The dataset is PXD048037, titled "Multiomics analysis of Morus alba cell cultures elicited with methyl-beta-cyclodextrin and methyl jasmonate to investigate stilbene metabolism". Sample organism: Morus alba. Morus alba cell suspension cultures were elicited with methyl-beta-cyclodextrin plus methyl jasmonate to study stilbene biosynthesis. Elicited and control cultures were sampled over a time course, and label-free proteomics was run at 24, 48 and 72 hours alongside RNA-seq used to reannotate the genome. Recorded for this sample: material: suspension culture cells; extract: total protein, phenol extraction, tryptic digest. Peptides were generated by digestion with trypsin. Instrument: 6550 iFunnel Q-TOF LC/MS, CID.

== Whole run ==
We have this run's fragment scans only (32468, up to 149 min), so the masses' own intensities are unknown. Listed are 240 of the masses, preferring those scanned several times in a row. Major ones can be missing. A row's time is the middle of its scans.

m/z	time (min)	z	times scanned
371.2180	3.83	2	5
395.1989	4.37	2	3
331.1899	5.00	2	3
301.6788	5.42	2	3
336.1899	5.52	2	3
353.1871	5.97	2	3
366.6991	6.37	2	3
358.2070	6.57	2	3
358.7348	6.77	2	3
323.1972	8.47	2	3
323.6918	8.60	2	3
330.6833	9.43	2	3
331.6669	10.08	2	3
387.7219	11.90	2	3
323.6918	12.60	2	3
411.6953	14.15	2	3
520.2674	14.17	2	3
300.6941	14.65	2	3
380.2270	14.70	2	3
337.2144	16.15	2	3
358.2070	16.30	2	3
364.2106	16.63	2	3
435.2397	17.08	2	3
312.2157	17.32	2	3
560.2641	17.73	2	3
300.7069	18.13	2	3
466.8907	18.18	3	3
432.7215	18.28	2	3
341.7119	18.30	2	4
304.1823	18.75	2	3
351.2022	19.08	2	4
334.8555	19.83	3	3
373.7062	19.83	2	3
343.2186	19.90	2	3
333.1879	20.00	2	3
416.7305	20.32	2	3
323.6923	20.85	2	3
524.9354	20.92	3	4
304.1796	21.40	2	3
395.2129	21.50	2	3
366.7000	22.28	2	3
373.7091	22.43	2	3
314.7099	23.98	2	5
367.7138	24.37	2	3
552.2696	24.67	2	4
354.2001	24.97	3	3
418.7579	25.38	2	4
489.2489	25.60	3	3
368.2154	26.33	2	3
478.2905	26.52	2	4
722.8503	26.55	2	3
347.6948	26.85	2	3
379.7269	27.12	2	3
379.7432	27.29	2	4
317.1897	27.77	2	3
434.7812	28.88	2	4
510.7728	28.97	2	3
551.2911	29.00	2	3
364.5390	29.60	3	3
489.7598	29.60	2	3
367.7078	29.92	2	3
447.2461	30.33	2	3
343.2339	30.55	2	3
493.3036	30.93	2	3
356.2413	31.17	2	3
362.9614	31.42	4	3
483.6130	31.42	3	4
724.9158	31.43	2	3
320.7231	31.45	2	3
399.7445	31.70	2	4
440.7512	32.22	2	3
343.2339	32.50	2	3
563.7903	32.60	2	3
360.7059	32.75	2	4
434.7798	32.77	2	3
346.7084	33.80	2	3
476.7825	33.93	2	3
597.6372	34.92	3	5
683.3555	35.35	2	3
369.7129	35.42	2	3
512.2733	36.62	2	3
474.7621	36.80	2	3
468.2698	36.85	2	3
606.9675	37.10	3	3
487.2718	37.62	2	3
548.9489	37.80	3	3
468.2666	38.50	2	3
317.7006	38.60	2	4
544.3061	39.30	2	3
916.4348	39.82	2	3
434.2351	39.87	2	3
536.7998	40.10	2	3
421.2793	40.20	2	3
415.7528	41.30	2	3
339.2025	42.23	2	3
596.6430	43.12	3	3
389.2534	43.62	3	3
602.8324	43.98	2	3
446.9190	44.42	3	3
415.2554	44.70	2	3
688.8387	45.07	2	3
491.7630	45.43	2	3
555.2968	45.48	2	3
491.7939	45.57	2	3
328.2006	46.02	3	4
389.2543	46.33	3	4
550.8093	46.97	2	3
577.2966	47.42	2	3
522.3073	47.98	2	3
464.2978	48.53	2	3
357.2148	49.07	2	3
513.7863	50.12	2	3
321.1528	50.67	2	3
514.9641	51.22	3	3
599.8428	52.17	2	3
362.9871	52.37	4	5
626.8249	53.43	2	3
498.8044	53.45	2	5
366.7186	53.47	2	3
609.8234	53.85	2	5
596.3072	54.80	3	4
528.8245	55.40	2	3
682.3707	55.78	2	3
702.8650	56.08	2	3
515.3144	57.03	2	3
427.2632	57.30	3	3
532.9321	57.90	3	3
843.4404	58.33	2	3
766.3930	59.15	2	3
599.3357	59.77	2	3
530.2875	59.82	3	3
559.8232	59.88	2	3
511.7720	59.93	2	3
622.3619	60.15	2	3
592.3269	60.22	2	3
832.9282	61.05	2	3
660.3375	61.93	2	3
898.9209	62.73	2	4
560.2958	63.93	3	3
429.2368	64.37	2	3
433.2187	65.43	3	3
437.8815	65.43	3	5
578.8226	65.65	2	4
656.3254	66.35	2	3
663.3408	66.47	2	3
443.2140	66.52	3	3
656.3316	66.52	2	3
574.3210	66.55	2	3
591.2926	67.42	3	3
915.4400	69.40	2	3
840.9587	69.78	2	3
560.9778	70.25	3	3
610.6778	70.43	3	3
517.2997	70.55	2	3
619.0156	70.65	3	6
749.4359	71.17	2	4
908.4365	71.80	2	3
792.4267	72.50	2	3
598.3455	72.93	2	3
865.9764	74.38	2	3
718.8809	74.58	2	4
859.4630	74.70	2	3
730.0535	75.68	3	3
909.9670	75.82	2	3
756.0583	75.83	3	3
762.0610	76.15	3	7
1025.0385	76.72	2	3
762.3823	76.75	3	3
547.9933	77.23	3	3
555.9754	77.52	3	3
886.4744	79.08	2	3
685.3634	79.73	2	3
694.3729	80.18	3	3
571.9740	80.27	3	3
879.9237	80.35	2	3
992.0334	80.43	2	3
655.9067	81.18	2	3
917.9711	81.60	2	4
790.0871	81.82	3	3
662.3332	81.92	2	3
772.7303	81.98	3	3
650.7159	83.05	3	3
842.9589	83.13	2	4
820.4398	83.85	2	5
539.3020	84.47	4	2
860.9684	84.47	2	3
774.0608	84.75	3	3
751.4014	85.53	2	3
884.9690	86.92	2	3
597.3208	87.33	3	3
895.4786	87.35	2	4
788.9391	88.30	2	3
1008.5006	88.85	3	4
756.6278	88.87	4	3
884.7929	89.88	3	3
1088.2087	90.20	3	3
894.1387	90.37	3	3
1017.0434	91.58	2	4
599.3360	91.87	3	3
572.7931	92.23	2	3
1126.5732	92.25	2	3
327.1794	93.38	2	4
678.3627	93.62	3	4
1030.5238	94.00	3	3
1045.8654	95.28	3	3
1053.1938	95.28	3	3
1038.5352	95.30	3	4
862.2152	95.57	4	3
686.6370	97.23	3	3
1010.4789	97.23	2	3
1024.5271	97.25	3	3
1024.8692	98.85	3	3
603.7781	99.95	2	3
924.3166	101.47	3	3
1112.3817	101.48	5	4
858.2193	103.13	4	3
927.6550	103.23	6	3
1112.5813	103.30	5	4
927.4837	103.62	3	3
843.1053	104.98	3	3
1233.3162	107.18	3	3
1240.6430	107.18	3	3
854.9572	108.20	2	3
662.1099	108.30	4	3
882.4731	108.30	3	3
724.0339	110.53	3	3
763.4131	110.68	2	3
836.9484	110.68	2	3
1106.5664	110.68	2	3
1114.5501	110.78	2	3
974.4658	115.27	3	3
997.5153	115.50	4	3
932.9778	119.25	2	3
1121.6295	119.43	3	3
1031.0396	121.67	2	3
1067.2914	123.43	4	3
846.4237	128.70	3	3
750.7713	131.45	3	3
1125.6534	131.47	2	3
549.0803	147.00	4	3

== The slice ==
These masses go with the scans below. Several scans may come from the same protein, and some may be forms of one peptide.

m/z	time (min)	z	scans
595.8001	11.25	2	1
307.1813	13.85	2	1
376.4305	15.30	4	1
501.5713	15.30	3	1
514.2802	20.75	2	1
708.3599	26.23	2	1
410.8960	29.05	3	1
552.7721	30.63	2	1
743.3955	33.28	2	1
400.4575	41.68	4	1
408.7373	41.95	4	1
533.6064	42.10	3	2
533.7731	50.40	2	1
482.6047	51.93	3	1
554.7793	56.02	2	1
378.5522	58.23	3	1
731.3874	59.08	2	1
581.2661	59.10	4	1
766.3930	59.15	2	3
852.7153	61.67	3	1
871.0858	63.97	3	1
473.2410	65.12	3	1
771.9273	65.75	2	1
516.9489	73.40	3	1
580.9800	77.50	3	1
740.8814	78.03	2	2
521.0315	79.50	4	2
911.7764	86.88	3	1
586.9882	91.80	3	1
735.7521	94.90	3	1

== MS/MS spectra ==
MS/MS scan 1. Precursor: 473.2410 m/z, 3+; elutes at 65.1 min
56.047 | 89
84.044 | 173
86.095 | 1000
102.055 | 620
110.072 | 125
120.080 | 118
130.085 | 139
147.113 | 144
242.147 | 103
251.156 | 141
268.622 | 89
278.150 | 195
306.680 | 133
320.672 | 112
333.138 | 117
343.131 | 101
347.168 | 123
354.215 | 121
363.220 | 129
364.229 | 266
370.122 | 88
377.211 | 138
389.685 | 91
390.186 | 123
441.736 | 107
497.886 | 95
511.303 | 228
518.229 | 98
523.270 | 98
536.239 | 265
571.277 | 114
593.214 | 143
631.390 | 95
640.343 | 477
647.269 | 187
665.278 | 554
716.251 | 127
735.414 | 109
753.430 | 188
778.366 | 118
Possible identities:
1. LHLFELEEEMK [very strong, 99%]
From: Uncharacterized protein (L484_001701, W9R7K2, Morus notabilis)
Marked peaks: immonium E-H2O = 84.044 | immonium L/I = 86.095 | immonium E = 102.055 | immonium H = 110.072 | immonium F = 120.080 | y1-NH3 = 130.085 | y1 = 147.113 | y4^2 = 268.622 | y2 = 278.150 | b5^2 = 320.672 | y5^2 = 333.138 | b3 = 364.229 | b6^2 = 377.211 | y6^2 = 389.685 | b7^2 = 441.736 | b4 = 511.303 | y4-H2O = 518.229 | y4 = 536.239 | b5 = 640.343 | y5-H2O = 647.269 | y5 = 665.278 | b6-H2O = 735.414 | b6 = 753.430 | y6 = 778.366

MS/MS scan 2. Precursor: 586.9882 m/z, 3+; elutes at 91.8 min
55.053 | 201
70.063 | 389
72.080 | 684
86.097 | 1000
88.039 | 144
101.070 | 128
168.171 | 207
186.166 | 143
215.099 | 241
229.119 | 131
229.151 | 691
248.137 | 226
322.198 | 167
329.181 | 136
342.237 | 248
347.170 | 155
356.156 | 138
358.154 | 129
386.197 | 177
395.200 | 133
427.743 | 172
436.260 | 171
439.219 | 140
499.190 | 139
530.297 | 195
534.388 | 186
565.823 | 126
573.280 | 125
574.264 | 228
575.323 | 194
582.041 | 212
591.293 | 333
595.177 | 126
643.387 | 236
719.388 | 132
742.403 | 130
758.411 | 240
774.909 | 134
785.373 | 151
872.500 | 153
Possible identities:
1. QFPAFPTVLDINQIR [strong, 90%]
From: 3-hydroxyacyl-[acyl-carrier-protein] dehydratase (L484_016604, W9QTJ4, Morus notabilis)
Marked peaks: immonium P = 70.063 | immonium V = 72.080 | immonium L/I = 86.097 | immonium D = 88.039 | a1 = 101.070 | internal LD = 229.119 | a2 = 248.137 | y5^2 = 322.198 | b3-NH3 = 356.156 | y7-NH3^2 = 427.743 | y7^2 = 436.260 | y4 = 530.297 | b5-H2O = 573.280 | b5-NH3 = 574.264 | b5 = 591.293 | y5 = 643.387 | y13^2 = 742.403 | y6 = 758.411

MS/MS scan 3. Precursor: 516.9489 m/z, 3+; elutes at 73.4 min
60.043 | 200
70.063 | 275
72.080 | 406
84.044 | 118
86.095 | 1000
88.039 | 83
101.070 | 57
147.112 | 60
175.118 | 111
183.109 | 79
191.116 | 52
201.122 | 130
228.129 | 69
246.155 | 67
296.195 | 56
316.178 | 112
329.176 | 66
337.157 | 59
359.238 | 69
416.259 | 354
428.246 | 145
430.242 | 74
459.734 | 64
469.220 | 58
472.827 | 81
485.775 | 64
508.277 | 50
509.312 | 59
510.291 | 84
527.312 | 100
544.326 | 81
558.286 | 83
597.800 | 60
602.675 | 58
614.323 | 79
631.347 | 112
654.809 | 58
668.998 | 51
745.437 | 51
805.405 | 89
Possible identities:
1. VTLNVYDLSQGLAR [very strong, 99%]
From: PPPDE domain-containing protein (L484_015213, W9S355, Morus notabilis)
Marked peaks: immonium S = 60.043 | immonium V = 72.080 | immonium Q-NH3 = 84.044 | immonium L/I = 86.095 | immonium D = 88.039 | immonium Q = 101.070 | y1 = 175.118 | b2-H2O = 183.109 | b2 = 201.122 | y2 = 246.155 | b3-H2O = 296.195 | y6^2 = 316.178 | y3 = 359.238 | y4 = 416.259 | b4 = 428.246 | b5-H2O = 509.312 | b5-NH3 = 510.291 | b5 = 527.312 | y5 = 544.326 | y6-NH3 = 614.323 | y6 = 631.347 | b7 = 805.405

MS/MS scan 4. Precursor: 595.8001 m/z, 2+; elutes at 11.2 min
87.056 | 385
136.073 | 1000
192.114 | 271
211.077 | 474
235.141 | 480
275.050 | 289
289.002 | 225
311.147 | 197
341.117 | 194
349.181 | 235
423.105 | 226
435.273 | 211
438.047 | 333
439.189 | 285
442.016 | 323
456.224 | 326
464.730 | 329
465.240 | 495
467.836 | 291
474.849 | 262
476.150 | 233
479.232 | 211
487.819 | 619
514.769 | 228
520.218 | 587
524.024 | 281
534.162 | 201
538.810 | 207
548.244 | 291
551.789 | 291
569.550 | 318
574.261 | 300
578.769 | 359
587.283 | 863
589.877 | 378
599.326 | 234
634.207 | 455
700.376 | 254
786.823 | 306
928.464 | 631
Possible identities:
1. YVNNTHLSSR [strong, 90%]
From: Uncharacterized protein (L484_001701, W9R7K2, Morus notabilis)
Marked peaks: immonium N = 87.056 | immonium Y = 136.073 | a2 = 235.141 | y3 = 349.181 | b8-H2O^2 = 456.224 | y8^2 = 464.730 | b5-H2O = 574.261 | precursor-NH3^2 = 587.283 | y5 = 599.326 | y6 = 700.376 | y8 = 928.464

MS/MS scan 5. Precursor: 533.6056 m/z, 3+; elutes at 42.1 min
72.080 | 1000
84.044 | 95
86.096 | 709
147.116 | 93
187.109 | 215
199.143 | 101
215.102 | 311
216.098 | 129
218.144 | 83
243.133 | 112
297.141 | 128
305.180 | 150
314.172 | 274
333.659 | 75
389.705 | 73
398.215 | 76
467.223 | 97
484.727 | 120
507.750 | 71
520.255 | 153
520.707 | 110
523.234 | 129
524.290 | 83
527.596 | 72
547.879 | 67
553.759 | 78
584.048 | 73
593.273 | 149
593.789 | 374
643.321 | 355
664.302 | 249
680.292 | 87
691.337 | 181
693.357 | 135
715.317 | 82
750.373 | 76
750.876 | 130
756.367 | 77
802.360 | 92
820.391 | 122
Possible identities:
1. VDVVFAGHVHAYER [strong, 90%]
From: Purple acid phosphatase (L484_019406, W9SFG9, Morus notabilis)
Marked peaks: immonium V = 72.080 | immonium E-H2O = 84.044 | a2 = 187.109 | internal VV = 199.143 | b2 = 215.102 | b3 = 314.172 | y3 = 467.223 | y9^2 = 520.255 | y10^2 = 593.789 | y11^2 = 643.321 | y13^2 = 750.373 | y13^2+i = 750.876

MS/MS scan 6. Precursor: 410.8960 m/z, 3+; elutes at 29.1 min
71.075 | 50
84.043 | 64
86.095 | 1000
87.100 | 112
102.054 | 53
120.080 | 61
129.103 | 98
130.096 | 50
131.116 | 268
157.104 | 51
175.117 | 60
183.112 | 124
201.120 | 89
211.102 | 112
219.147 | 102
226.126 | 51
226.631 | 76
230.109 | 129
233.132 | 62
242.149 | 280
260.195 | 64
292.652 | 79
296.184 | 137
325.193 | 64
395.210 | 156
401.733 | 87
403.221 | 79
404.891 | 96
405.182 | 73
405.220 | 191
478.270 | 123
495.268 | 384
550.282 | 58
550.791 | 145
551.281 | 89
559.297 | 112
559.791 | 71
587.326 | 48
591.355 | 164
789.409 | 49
Possible identities:
1. LQSIKEEIDR [strong, 90%]
From: Chaperone protein (L484_020994, W9R4N2, Morus notabilis)
Marked peaks: immonium L/I = 86.095 | immonium L/I+i = 87.100 | immonium E = 102.054 | y1 = 175.117 | b2 = 242.149 | y6^2 = 395.210 | precursor-H2O^3 = 404.891 | precursor-NH3^3 = 405.220 | y8^2 = 495.268 | y9-H2O^2 = 550.282 | y9-NH3^2 = 550.791 | y9^2 = 559.297 | y6 = 789.409

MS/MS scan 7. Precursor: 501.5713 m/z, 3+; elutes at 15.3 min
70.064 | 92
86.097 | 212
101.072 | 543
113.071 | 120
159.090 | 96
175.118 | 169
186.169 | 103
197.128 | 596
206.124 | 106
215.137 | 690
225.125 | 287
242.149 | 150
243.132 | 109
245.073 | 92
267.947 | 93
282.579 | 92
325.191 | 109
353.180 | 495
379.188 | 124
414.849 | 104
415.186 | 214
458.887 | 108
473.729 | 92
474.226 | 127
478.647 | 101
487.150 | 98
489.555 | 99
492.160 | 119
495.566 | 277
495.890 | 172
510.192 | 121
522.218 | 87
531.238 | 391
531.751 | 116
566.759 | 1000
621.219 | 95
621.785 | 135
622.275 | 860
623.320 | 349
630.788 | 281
Possible identities:
1. ELQADEGHPDVHR [very strong, 99%]
From: Uncharacterized protein (L484_001701, W9R7K2, Morus notabilis)
Marked peaks: immonium P = 70.064 | immonium L/I = 86.097 | immonium Q = 101.072 | y1 = 175.118 | y3^2 = 206.124 | a2 = 215.137 | b2-H2O = 225.125 | internal LQ = 242.149 | b2 = 243.132 | internal DE = 245.073 | b3-H2O = 353.180 | y8^2 = 473.729 | precursor-H2O^3 = 495.566 | precursor-NH3^3 = 495.890 | y9^2 = 531.238 | y10^2 = 566.759 | y11-H2O^2 = 621.785 | y11-NH3^2 = 622.275 | y5 = 623.320 | y11^2 = 630.788

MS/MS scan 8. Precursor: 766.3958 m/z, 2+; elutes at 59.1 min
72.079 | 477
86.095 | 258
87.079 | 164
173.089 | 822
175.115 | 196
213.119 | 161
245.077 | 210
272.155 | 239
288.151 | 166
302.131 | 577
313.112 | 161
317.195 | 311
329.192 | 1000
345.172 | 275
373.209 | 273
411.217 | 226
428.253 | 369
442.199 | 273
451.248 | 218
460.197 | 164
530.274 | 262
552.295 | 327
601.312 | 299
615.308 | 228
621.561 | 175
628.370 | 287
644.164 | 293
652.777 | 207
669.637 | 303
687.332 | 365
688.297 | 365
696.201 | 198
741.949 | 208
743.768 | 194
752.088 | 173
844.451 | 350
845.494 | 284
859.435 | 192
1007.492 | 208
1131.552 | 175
Possible identities:
1. TAEVSTEWSIVPGR [moderate, 70%]
From: Protein TOC75-3 (L484_025292, W9S4Z7, Morus notabilis), if the peptide is right
Marked peaks: immonium V = 72.079 | immonium L/I = 86.095 | b2 = 173.089 | y1 = 175.115 | internal VST = 288.151 | b3 = 302.131 | y3 = 329.192 | y4 = 428.253 | y6 = 628.370 | y10 = 1131.552

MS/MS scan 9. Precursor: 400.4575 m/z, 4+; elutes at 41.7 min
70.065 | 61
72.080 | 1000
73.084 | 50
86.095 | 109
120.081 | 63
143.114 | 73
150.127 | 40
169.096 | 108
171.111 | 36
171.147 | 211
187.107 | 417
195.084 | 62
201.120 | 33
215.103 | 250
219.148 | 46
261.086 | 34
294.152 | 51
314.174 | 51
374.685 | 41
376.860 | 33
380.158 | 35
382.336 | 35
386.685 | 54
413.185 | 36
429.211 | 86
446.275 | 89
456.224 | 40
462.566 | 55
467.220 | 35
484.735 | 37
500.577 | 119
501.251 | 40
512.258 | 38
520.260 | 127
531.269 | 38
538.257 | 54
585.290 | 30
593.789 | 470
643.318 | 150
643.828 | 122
The same neutral mass as scan 5, at another charge and at about the same time. Shared peaks include scan 5's b2, b3, y3, y9^2, y10^2 and y11^2.
Possible identities:
1. VDVVFAGHVHAYER [very strong, 99%]
From: Purple acid phosphatase (L484_019406, W9SFG9, Morus notabilis)
Marked peaks: immonium V = 72.080 | immonium V+i = 73.084 | immonium F = 120.081 | a2 = 187.107 | internal GH = 195.084 | b2 = 215.103 | internal GHV = 294.152 | b3 = 314.174 | y11^3 = 429.211 | y7^2 = 456.224 | y3 = 467.220 | y8^2 = 484.735 | y13^3 = 500.577 | y9^2 = 520.260 | b10^2 = 531.269 | y4 = 538.257 | y10^2 = 593.789 | y11^2 = 643.318

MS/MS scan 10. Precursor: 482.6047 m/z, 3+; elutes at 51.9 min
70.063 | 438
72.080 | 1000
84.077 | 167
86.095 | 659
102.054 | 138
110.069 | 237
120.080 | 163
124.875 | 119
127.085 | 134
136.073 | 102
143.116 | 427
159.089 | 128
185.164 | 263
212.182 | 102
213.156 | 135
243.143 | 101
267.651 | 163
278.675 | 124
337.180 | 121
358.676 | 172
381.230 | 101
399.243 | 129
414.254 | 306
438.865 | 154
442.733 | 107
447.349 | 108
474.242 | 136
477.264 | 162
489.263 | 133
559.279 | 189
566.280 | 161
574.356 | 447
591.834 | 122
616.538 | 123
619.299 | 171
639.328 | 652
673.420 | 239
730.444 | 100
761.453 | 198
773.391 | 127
Possible identities:
1. VIEYNPGVSAVGIK [strong, 90%]
From: 3-hydroxyacyl-[acyl-carrier-protein] dehydratase (L484_016604, W9QTJ4, Morus notabilis)
Marked peaks: immonium P = 70.063 | immonium V = 72.080 | immonium L/I = 86.095 | immonium E = 102.054 | immonium Y = 136.073 | a2 = 185.164 | b2 = 213.156 | y6-H2O^2 = 278.675 | y9^2 = 414.254 | y6 = 574.356 | b5 = 619.299 | y7 = 673.420 | y8 = 730.444 | b7 = 773.391

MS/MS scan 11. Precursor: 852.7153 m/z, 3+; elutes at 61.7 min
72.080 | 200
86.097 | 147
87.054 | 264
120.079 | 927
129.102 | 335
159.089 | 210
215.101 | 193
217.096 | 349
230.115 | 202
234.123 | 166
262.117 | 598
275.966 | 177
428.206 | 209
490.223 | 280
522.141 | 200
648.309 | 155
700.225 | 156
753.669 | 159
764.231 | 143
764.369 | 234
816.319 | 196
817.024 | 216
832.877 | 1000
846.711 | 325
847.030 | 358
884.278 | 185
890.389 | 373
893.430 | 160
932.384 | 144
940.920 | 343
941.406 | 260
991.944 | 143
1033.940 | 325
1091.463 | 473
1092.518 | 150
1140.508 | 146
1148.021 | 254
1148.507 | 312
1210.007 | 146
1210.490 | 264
Possible identities:
1. FNLDWTDPDQSSEKENEAFQR [strong, 90%]
From: Uncharacterized protein (L484_001701, W9R7K2, Morus notabilis)
Marked peaks: immonium L/I = 86.097 | immonium N = 87.054 | immonium F = 120.079 | immonium W = 159.089 | a2 = 234.123 | b2 = 262.117 | b4 = 490.223 | y6 = 764.369 | y14^2 = 832.877 | precursor-H2O^3 = 846.711 | precursor-NH3^3 = 847.030 | y15^2 = 890.389 | y16^2 = 940.920 | y17^2 = 1033.940 | y18^2 = 1091.463 | y19^2 = 1148.021

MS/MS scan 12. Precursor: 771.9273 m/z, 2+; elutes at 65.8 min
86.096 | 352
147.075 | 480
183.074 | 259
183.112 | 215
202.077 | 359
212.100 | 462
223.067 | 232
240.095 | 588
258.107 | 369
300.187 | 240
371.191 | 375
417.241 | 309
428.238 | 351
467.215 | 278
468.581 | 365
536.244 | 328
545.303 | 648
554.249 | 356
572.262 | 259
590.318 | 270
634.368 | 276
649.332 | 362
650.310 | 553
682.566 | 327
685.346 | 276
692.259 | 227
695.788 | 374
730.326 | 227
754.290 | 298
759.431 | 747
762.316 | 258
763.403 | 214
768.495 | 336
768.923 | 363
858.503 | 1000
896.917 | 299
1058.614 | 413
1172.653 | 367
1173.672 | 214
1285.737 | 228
Possible identities:
1. EQINSIVTLQLER [very strong, 99%]
From: Chaperone protein (L484_020994, W9R4N2, Morus notabilis)
Marked peaks: immonium L/I = 86.096 | b2-H2O = 240.095 | b2 = 258.107 | internal SIV = 300.187 | b3 = 371.191 | y3 = 417.241 | b4-H2O = 467.215 | y4 = 545.303 | b5-H2O = 554.249 | b5 = 572.262 | y11-H2O^2 = 634.368 | b6 = 685.346 | y6 = 759.431 | precursor-NH3^2 = 763.403 | y7 = 858.503 | y9 = 1058.614 | y10 = 1172.653 | y11 = 1285.737

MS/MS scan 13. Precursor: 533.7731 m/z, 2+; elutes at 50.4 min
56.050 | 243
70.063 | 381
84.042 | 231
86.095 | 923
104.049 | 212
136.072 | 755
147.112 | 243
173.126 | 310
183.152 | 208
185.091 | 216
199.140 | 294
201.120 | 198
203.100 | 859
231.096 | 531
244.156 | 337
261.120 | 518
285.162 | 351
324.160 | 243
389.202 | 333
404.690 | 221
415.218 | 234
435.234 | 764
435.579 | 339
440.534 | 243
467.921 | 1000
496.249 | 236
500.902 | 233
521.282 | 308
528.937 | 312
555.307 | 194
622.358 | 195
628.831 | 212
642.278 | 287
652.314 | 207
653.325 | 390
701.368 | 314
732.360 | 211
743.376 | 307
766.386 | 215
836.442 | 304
Possible identities:
1. TEALMQAFR [strong, 90%]
From: RuvB-like helicase (L484_013017, W9RVL3, Morus notabilis)
Marked peaks: immonium L/I = 86.095 | a2 = 203.100 | b2 = 231.096 | b4 = 415.218 | y4 = 521.282 | y5 = 652.314 | y7 = 836.442

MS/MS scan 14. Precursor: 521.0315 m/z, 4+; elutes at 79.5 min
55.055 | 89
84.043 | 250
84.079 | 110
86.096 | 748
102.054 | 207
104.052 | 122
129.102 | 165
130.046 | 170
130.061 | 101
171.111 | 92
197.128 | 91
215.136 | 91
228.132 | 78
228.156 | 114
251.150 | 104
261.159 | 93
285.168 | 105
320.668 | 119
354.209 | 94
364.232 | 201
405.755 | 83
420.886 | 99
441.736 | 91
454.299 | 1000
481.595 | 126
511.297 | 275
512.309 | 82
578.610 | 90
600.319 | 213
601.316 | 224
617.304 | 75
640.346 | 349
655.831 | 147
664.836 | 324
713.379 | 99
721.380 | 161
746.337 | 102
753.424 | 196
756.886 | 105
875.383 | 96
Against scan 1, the neutral mass is about 663.40 Da heavier. The peaks in common include scan 1's b3, b4, b5, b6 and b7^2. Shifted by that mass, divided by the ion's charge: that scan's y4^2 to 600.319 (y10^2 here), y5^2 to 664.836 (y11^2 here), y6^2 to 721.380 (y12^2 here).
Possible identities:
1. LHLFELEEEMKIDPPIK [very strong, 99%]
From: Uncharacterized protein (L484_001701, W9R7K2, Morus notabilis)
Marked peaks: immonium E-H2O = 84.043 | immonium K-NH3 = 84.079 | immonium L/I = 86.096 | immonium E = 102.054 | immonium M = 104.052 | y1-H2O = 129.102 | b2 = 251.150 | internal LF = 261.159 | y5^2 = 285.168 | b3 = 364.232 | y7^2 = 405.755 | b7^2 = 441.736 | y4 = 454.299 | b4 = 511.297 | y10^2 = 600.319 | b5 = 640.346 | y11-H2O^2 = 655.831 | y11^2 = 664.836 | y12^2 = 721.380 | b6 = 753.424 | b12^2 = 756.886

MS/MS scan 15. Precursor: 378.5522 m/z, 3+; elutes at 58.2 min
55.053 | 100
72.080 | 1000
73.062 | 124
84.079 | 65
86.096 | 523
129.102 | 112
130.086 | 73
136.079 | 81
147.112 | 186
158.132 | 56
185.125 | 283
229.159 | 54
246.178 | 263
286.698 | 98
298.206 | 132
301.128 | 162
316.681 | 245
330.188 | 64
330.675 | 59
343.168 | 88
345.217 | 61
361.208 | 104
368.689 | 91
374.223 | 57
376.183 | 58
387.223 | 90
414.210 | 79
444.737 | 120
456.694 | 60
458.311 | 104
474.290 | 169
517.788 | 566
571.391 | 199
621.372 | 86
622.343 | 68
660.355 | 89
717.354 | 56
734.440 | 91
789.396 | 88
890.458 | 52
Possible identities:
1. VYHLFLDVK [very strong, 99%]
From: RuvB-like helicase (L484_013017, W9RVL3, Morus notabilis)
Marked peaks: immonium V = 72.080 | immonium L/I = 86.096 | y1-H2O = 129.102 | y1-NH3 = 130.086 | y1 = 147.112 | y2-NH3 = 229.159 | y2 = 246.178 | internal YH = 301.128 | b5^2 = 330.675 | y3 = 361.208 | b6^2 = 387.223 | internal YHL = 414.210 | b7^2 = 444.737 | y4 = 474.290 | y8^2 = 517.788 | y5 = 621.372 | b5 = 660.355 | y6 = 734.440

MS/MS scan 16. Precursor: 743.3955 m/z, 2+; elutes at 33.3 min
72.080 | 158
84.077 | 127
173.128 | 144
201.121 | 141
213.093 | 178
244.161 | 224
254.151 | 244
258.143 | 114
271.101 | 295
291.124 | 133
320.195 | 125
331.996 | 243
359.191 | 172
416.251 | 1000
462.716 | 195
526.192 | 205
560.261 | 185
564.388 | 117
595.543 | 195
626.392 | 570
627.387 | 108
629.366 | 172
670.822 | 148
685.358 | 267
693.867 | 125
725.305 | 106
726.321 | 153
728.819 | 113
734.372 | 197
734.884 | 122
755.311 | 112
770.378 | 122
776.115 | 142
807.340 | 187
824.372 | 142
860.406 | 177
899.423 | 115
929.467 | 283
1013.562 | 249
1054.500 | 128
Possible identities:
1. VTASNSNSVPIPATK [strong, 90%]
From: Biotin carboxyl carrier protein of acetyl-CoA carboxylase (L484_021010, W9R4P6, Morus notabilis)
Marked peaks: immonium V = 72.080 | a2 = 173.128 | b2 = 201.121 | a3 = 244.161 | b3-H2O = 254.151 | b4 = 359.191 | y4 = 416.251 | b6 = 560.261 | y6 = 626.392 | y14-NH3^2 = 685.358 | y14^2 = 693.867 | precursor-NH3^2 = 734.884 | b9 = 860.406 | y10 = 1013.562

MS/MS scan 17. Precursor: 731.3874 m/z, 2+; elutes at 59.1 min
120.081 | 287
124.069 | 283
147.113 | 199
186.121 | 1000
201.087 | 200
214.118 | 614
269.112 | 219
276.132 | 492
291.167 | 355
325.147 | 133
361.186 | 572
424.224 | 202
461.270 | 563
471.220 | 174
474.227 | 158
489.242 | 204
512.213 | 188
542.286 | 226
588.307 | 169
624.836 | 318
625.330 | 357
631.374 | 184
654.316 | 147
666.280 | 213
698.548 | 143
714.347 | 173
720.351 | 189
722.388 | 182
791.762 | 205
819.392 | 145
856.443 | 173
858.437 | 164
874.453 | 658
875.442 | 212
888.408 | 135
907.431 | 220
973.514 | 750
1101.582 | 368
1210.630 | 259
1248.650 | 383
Possible identities:
1. NVFQVDQGLGIGSK [very strong, 99%]
From: Protein TOC75-3 (L484_025292, W9S4Z7, Morus notabilis)
Marked peaks: immonium F = 120.081 | y1 = 147.113 | a2 = 186.121 | b2 = 214.118 | internal FQ = 276.132 | y3 = 291.167 | b3 = 361.186 | y5 = 461.270 | internal QVDQ = 471.220 | b4 = 489.242 | y11-H2O^2 = 542.286 | b5 = 588.307 | y12^2 = 624.836 | y7 = 631.374 | precursor-H2O^2 = 722.388 | y9-H2O = 856.443 | y9 = 874.453 | b8 = 888.408 | y10 = 973.514 | y11 = 1101.582 | b12-H2O = 1210.630 | y12 = 1248.650

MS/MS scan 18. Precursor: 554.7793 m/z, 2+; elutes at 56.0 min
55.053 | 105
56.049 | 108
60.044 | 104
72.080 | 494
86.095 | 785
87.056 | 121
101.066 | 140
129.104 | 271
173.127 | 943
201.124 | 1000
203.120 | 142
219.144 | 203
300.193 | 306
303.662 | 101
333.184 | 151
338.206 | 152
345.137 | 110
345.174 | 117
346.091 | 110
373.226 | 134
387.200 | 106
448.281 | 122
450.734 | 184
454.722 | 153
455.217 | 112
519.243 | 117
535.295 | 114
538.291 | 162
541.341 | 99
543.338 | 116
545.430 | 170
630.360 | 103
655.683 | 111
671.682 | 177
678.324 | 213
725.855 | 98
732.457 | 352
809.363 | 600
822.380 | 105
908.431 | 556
Possible identities:
1. SIVMECLSAR [weak, 60%]
From: Uncharacterized protein (L484_001701, W9R7K2, Morus notabilis), if the peptide is right
Marked peaks: a1 = 60.044 | immonium V = 72.080 | immonium L/I = 86.095 | a2 = 173.127 | b2 = 201.124 | b3 = 300.193 | y3 = 333.184 | y8^2 = 454.722 | y6 = 678.324 | y7 = 809.363 | y8 = 908.431

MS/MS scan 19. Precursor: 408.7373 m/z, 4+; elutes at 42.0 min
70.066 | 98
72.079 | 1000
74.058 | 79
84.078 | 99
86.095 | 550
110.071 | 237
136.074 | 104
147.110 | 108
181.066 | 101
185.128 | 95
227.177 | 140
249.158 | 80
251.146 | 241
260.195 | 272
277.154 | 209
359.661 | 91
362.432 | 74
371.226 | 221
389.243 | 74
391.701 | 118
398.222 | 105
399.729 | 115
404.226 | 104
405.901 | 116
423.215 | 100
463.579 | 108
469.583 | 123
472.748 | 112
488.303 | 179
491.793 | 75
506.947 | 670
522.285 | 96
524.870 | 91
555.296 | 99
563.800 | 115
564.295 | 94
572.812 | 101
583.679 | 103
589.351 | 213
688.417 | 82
Possible identities:
1. LLHESAGHVVTVELK [strong, 90%]
From: Small nuclear ribonucleoprotein Sm D3 (L484_019213, W9R1C6, Morus notabilis)
Marked peaks: immonium V = 72.079 | immonium L/I = 86.095 | immonium H = 110.071 | b2 = 227.177 | y2 = 260.195 | y3-H2O = 371.226 | y3 = 389.243 | precursor-H2O^4 = 404.226 | b8^2 = 423.215 | b9^2 = 472.748 | y4 = 488.303 | y14^3 = 506.947 | b10^2 = 522.285 | b11-H2O^2 = 563.800 | b11^2 = 572.812 | y5 = 589.351 | y6 = 688.417

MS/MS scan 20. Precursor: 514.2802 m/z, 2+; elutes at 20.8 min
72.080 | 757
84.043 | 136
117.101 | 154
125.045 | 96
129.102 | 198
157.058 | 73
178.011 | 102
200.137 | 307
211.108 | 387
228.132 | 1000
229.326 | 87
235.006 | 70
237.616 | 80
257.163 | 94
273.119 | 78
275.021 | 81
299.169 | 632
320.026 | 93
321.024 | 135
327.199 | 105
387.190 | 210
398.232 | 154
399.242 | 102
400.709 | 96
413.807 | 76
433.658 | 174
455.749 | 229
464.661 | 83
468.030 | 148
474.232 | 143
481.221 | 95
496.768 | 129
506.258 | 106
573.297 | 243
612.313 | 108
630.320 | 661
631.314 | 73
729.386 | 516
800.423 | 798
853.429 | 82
Possible identities:
1. VQAVGVSPDR [very strong, 99%]
From: Uncharacterized protein (L484_001701, W9R7K2, Morus notabilis)
Marked peaks: immonium V = 72.080 | immonium Q-NH3 = 84.043 | a2 = 200.137 | b2-NH3 = 211.108 | b2 = 228.132 | y2-NH3 = 273.119 | b3 = 299.169 | internal AVGV = 327.199 | y3 = 387.190 | b4 = 398.232 | y8^2 = 400.709 | y9-H2O^2 = 455.749 | y4 = 474.232 | y5 = 573.297 | y6-H2O = 612.313 | y6 = 630.320 | y7 = 729.386 | y8 = 800.423 | b9 = 853.429

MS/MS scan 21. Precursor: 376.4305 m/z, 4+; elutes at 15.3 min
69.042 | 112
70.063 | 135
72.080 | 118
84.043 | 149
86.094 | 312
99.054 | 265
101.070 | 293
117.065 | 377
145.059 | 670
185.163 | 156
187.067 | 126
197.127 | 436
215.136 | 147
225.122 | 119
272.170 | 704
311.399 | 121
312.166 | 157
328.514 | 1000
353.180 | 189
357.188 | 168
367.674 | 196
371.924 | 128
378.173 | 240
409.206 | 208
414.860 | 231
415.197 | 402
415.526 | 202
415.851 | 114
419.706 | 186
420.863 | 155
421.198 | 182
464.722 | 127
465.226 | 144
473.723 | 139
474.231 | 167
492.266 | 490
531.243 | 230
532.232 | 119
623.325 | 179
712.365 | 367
The same neutral mass as scan 7, at another charge and at about the same time. The peaks in common include scan 7's y5, y8^2 and y9^2.
Possible identities:
1. ELQADEGHPDVHR [very strong, 99%]
From: Uncharacterized protein (L484_001701, W9R7K2, Morus notabilis)
Marked peaks: immonium P = 70.063 | immonium V = 72.080 | immonium E-H2O = 84.043 | immonium L/I = 86.094 | immonium Q = 101.070 | a2 = 215.136 | b2-H2O = 225.122 | y5^2 = 312.166 | b3-H2O = 353.180 | precursor-H2O^4 = 371.924 | y10^3 = 378.173 | y7^2 = 409.206 | y11^3 = 420.863 | y11^3+i = 421.198 | y8-H2O^2 = 464.722 | y8-H2O^2+i = 465.226 | y8^2 = 473.723 | y9^2 = 531.243 | y5 = 623.325

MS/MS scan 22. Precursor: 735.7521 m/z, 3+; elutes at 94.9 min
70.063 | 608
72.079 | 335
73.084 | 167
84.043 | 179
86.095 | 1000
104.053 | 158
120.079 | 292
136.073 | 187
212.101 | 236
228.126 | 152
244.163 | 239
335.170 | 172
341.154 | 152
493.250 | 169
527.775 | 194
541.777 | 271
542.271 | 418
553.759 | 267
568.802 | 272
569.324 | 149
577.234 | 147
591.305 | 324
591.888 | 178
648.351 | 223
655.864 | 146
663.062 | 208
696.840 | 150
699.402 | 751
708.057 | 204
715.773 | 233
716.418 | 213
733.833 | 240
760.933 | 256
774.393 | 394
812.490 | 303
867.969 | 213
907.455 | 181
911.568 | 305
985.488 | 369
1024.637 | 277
Possible identities:
1. LFHNYVPNPVLVIIDVQPK [very strong, 99%]
From: a variant or close relative of Putative 26S proteasome non-ATPase regulatory subunit 7 (L484_026375, W9R630, Morus notabilis)
Marked peaks: immonium P = 70.063 | immonium V = 72.079 | immonium Q-NH3 = 84.043 | immonium L/I = 86.095 | immonium F = 120.079 | immonium Y = 136.073 | internal PN = 212.101 | y2 = 244.163 | b8^2 = 493.250 | b9^2 = 541.777 | b10^2 = 591.305 | y6 = 699.402 | y13^2 = 716.418 | b6 = 774.393 | y7 = 812.490 | b15^2 = 867.969 | y8 = 911.568 | b8 = 985.488 | y9 = 1024.637

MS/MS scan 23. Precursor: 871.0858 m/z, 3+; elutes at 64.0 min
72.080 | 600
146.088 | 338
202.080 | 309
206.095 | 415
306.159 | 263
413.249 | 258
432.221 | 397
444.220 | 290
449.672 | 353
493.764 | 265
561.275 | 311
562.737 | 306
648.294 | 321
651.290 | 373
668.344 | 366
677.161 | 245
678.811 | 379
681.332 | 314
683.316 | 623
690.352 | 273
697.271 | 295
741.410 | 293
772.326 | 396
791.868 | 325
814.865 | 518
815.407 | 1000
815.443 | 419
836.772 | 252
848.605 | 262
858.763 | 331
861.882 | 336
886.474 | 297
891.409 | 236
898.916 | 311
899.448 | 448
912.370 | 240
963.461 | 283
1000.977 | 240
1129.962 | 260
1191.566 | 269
Possible identities:
1. AAVQTMSNHTDQVWGVAFGPAGGPGR [weak, 60%]
From: WD repeat-containing protein 61 (L484_027335, W9QJV4, Morus notabilis), if the peptide is right
Marked peaks: immonium V = 72.080 | y8 = 668.344 | b13-H2O^2 = 683.316 | y9 = 815.407 | b17^2 = 898.916 | b18-H2O^2 = 963.461 | b19^2 = 1000.977

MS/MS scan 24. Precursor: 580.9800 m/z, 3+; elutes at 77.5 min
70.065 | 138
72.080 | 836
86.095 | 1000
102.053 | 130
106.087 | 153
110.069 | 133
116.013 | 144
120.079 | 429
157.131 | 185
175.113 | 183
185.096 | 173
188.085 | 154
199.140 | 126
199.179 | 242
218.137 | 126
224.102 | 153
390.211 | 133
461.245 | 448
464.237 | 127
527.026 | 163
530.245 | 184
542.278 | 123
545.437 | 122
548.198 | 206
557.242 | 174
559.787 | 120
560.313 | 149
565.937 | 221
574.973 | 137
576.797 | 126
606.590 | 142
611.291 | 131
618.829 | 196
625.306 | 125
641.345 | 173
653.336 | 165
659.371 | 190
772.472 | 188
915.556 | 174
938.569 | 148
Possible identities:
1. ALENEMAPILVVATNR [strong, 90%]
From: RuvB-like helicase (L484_013017, W9RVL3, Morus notabilis)
Marked peaks: immonium P = 70.065 | immonium V = 72.080 | immonium L/I = 86.095 | immonium E = 102.053 | a2 = 157.131 | y3 = 390.211 | y4 = 461.245 | y5 = 560.313 | precursor-H2O^3 = 574.973 | y6 = 659.371 | y7 = 772.472

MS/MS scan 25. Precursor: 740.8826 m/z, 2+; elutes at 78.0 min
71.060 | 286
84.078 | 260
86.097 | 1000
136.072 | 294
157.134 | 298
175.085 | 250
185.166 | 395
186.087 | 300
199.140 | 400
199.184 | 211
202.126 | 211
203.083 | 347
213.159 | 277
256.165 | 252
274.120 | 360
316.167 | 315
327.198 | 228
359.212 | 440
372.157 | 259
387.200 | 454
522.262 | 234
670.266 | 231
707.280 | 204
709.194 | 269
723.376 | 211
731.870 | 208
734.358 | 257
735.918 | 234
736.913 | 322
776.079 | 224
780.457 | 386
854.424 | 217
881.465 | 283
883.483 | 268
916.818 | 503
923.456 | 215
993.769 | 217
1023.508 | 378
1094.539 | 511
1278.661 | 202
Possible identities:
1. AMALAGSEFLDSLR [strong, 90%]
From: Uncharacterized protein (L484_001701, W9R7K2, Morus notabilis)
Marked peaks: immonium L/I = 86.097 | a2 = 175.085 | b2 = 203.083 | internal ALA = 256.165 | b3 = 274.120 | internal MAL = 316.167 | b4 = 387.200 | precursor-H2O^2 = 731.870 | y9 = 1023.508 | y10 = 1094.539 | y12 = 1278.661

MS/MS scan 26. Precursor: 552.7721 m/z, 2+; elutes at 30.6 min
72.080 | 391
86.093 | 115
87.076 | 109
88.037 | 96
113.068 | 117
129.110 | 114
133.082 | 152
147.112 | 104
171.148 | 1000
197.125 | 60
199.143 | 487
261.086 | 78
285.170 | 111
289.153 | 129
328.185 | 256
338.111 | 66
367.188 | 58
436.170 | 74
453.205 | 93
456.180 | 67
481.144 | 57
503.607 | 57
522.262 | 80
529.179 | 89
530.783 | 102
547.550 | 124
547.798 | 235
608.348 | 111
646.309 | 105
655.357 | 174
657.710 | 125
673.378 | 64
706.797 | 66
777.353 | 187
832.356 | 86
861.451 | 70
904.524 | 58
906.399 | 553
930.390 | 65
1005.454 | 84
Possible identities:
1. VVEMEDINR [very strong, 98%]
From: RuvB-like helicase (L484_013017, W9RVL3, Morus notabilis)
Marked peaks: immonium V = 72.080 | a2 = 171.148 | b2 = 199.143 | b3 = 328.185 | y5 = 646.309 | y6 = 777.353 | y7 = 906.399 | y8 = 1005.454

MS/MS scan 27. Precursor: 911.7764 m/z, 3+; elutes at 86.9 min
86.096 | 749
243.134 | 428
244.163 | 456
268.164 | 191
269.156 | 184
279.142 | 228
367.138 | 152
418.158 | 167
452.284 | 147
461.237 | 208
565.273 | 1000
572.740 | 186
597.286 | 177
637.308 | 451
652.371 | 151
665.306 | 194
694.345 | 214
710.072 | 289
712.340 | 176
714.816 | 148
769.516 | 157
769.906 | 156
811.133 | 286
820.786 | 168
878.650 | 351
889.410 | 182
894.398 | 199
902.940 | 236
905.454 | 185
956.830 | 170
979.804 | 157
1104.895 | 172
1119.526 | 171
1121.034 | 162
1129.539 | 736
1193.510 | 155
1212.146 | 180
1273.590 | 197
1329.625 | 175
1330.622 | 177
Possible identities:
1. VFDVDTNNTIATLEAPPSEVWQMR [weak, 60%]
From: WD repeat-containing protein 61 (L484_027335, W9QJV4, Morus notabilis), if the peptide is right
Marked peaks: immonium L/I = 86.096 | b4 = 461.237 | y9^2 = 565.273 | y11^2 = 665.306 | b10 = 1119.526 | y9 = 1129.539 | b12-H2O = 1273.590 | y11 = 1329.625 | y11+i = 1330.622

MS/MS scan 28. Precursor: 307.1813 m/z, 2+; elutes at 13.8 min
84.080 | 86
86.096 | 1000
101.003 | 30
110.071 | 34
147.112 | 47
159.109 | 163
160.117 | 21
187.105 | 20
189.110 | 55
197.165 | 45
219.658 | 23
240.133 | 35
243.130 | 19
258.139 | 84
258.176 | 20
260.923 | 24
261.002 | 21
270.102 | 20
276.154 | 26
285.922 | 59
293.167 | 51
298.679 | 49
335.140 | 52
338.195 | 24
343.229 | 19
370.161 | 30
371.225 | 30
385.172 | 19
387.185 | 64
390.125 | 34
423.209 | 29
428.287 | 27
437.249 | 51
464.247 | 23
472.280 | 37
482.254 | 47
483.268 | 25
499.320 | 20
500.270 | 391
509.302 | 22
Possible identities: no peptide assigned

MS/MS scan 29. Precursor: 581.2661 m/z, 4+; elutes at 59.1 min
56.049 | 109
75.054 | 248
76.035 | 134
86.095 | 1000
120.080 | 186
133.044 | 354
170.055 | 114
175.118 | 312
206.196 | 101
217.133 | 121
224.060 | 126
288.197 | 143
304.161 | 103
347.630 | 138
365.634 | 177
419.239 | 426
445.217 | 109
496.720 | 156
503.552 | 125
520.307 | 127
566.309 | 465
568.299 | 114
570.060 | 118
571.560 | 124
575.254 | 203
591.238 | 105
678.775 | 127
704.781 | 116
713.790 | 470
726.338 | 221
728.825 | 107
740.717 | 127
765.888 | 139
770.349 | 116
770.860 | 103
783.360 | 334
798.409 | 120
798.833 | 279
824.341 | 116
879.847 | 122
Possible identities:
1. IGTHNGSFHC(cam)DEALGC(cam)FMIR [strong, 90%]
From: Uncharacterized protein (L484_001701, W9R7K2, Morus notabilis)
Marked peaks: immonium L/I = 86.095 | immonium F = 120.080 | y1 = 175.118 | y2 = 288.197 | y3 = 419.239 | y12^3 = 503.552 | y4 = 566.309 | b13-H2O^2 = 704.781 | b13^2 = 713.790 | y5 = 726.338 | y6 = 783.360 | b15^2 = 798.833

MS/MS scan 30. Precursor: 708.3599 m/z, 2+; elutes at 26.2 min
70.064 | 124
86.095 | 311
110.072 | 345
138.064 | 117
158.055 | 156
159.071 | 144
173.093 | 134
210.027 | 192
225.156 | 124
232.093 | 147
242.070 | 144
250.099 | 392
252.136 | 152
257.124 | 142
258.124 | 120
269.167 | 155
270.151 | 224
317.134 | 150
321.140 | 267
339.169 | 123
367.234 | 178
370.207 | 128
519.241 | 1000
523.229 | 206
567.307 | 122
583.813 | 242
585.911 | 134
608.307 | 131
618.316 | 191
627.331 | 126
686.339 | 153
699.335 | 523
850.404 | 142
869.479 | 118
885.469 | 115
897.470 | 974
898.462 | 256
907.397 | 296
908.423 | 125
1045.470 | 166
Possible identities:
1. AEDSKPVAVPTASGS [strong, 90%]
From: Putative 26S proteasome non-ATPase regulatory subunit 7 (L484_026375, W9R630, Morus notabilis)
Marked peaks: immonium P = 70.064 | a2 = 173.093 | y3-H2O = 232.093 | y3 = 250.099 | y4 = 321.140 | internal PVAV = 367.234 | y6 = 519.241 | b12^2 = 583.813 | y13^2 = 608.307 | y7 = 618.316 | b13^2 = 627.331 | a9 = 869.479 | y10 = 885.469 | b9 = 897.470

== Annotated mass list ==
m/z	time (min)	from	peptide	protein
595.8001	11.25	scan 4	YVNNTHLSSR	Uncharacterized protein (W9R7K2)
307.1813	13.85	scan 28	not assigned	-
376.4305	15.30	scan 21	ELQADEGHPDVHR	Uncharacterized protein (W9R7K2)
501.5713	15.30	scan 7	ELQADEGHPDVHR	Uncharacterized protein (W9R7K2)
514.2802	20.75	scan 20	VQAVGVSPDR	Uncharacterized protein (W9R7K2)
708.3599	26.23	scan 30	AEDSKPVAVPTASGS	Putative 26S proteasome non-ATPase regulatory subunit 7 (W9R630)
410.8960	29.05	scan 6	LQSIKEEIDR	Chaperone protein (W9R4N2)
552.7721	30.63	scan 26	VVEMEDINR	RuvB-like helicase (W9RVL3)
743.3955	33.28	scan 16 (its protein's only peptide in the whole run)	VTASNSNSVPIPATK	Biotin carboxyl carrier protein of acetyl-CoA carboxylase (W9R4P6) (rests on one peptide)
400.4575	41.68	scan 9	VDVVFAGHVHAYER	Purple acid phosphatase (W9SFG9)
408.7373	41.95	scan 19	LLHESAGHVVTVELK	Small nuclear ribonucleoprotein Sm D3 (W9R1C6)
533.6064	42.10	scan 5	VDVVFAGHVHAYER	Purple acid phosphatase (W9SFG9)
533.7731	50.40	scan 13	TEALMQAFR	RuvB-like helicase (W9RVL3)
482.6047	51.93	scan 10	VIEYNPGVSAVGIK	3-hydroxyacyl-[acyl-carrier-protein] dehydratase (W9QTJ4)
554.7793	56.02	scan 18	SIVMECLSAR (uncertain)	Uncharacterized protein (W9R7K2), if the peptide is right
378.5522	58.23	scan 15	VYHLFLDVK	RuvB-like helicase (W9RVL3)
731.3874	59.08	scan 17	NVFQVDQGLGIGSK	Protein TOC75-3 (W9S4Z7)
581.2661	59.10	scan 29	IGTHNGSFHC(cam)DEALGC(cam)FMIR	Uncharacterized protein (W9R7K2)
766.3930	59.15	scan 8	TAEVSTEWSIVPGR (uncertain)	Protein TOC75-3 (W9S4Z7), if the peptide is right
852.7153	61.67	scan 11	FNLDWTDPDQSSEKENEAFQR	Uncharacterized protein (W9R7K2)
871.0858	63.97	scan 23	AAVQTMSNHTDQVWGVAFGPAGGPGR (uncertain)	WD repeat-containing protein 61 (W9QJV4), if the peptide is right
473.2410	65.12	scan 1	LHLFELEEEMK	Uncharacterized protein (W9R7K2)
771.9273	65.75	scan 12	EQINSIVTLQLER	Chaperone protein (W9R4N2)
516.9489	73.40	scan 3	VTLNVYDLSQGLAR	PPPDE domain-containing protein (W9S355)
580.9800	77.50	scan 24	ALENEMAPILVVATNR	RuvB-like helicase (W9RVL3)
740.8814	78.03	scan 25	AMALAGSEFLDSLR	Uncharacterized protein (W9R7K2)
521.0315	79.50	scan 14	LHLFELEEEMKIDPPIK	Uncharacterized protein (W9R7K2)
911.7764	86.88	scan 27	VFDVDTNNTIATLEAPPSEVWQMR (uncertain)	WD repeat-containing protein 61 (W9QJV4), if the peptide is right
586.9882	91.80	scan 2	QFPAFPTVLDINQIR	3-hydroxyacyl-[acyl-carrier-protein] dehydratase (W9QTJ4)
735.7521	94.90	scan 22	LFHNYVPNPVLVIIDVQPK	a variant or close relative of Putative 26S proteasome non-ATPase regulatory subunit 7 (W9R630)

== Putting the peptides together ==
- Scans 1, 4, 7, 11, 14, 20, 21, 25 and 29: 8 peptides of Uncharacterized protein (L484_001701, W9R7K2, Morus notabilis). These scans cover residues 65-84, 160-172, 203-212, 216-250, 290-306 and 320-329 of its 385 residues. Scan 18 may belong here too.
- Scans 2 and 10: 2 peptides of 3-hydroxyacyl-[acyl-carrier-protein] dehydratase (L484_016604, W9QTJ4, Morus notabilis). These scans cover residues 65-79 and 94-107 of its 216 residues.
- Scans 6 and 12: 2 peptides of Chaperone protein (L484_020994, W9R4N2, Morus notabilis). These scans cover residues 555-564 and 841-853 of its 959 residues.
- Scans 13, 15, 24 and 26: 4 peptides of RuvB-like helicase (L484_013017, W9RVL3, Morus notabilis). These scans cover residues 112-120, 312-327 and 417-434 of its 463 residues.
- Scans 22 and 30: 2 peptides of Putative 26S proteasome non-ATPase regulatory subunit 7 (L484_026375, W9R630, Morus notabilis) or of its close relatives.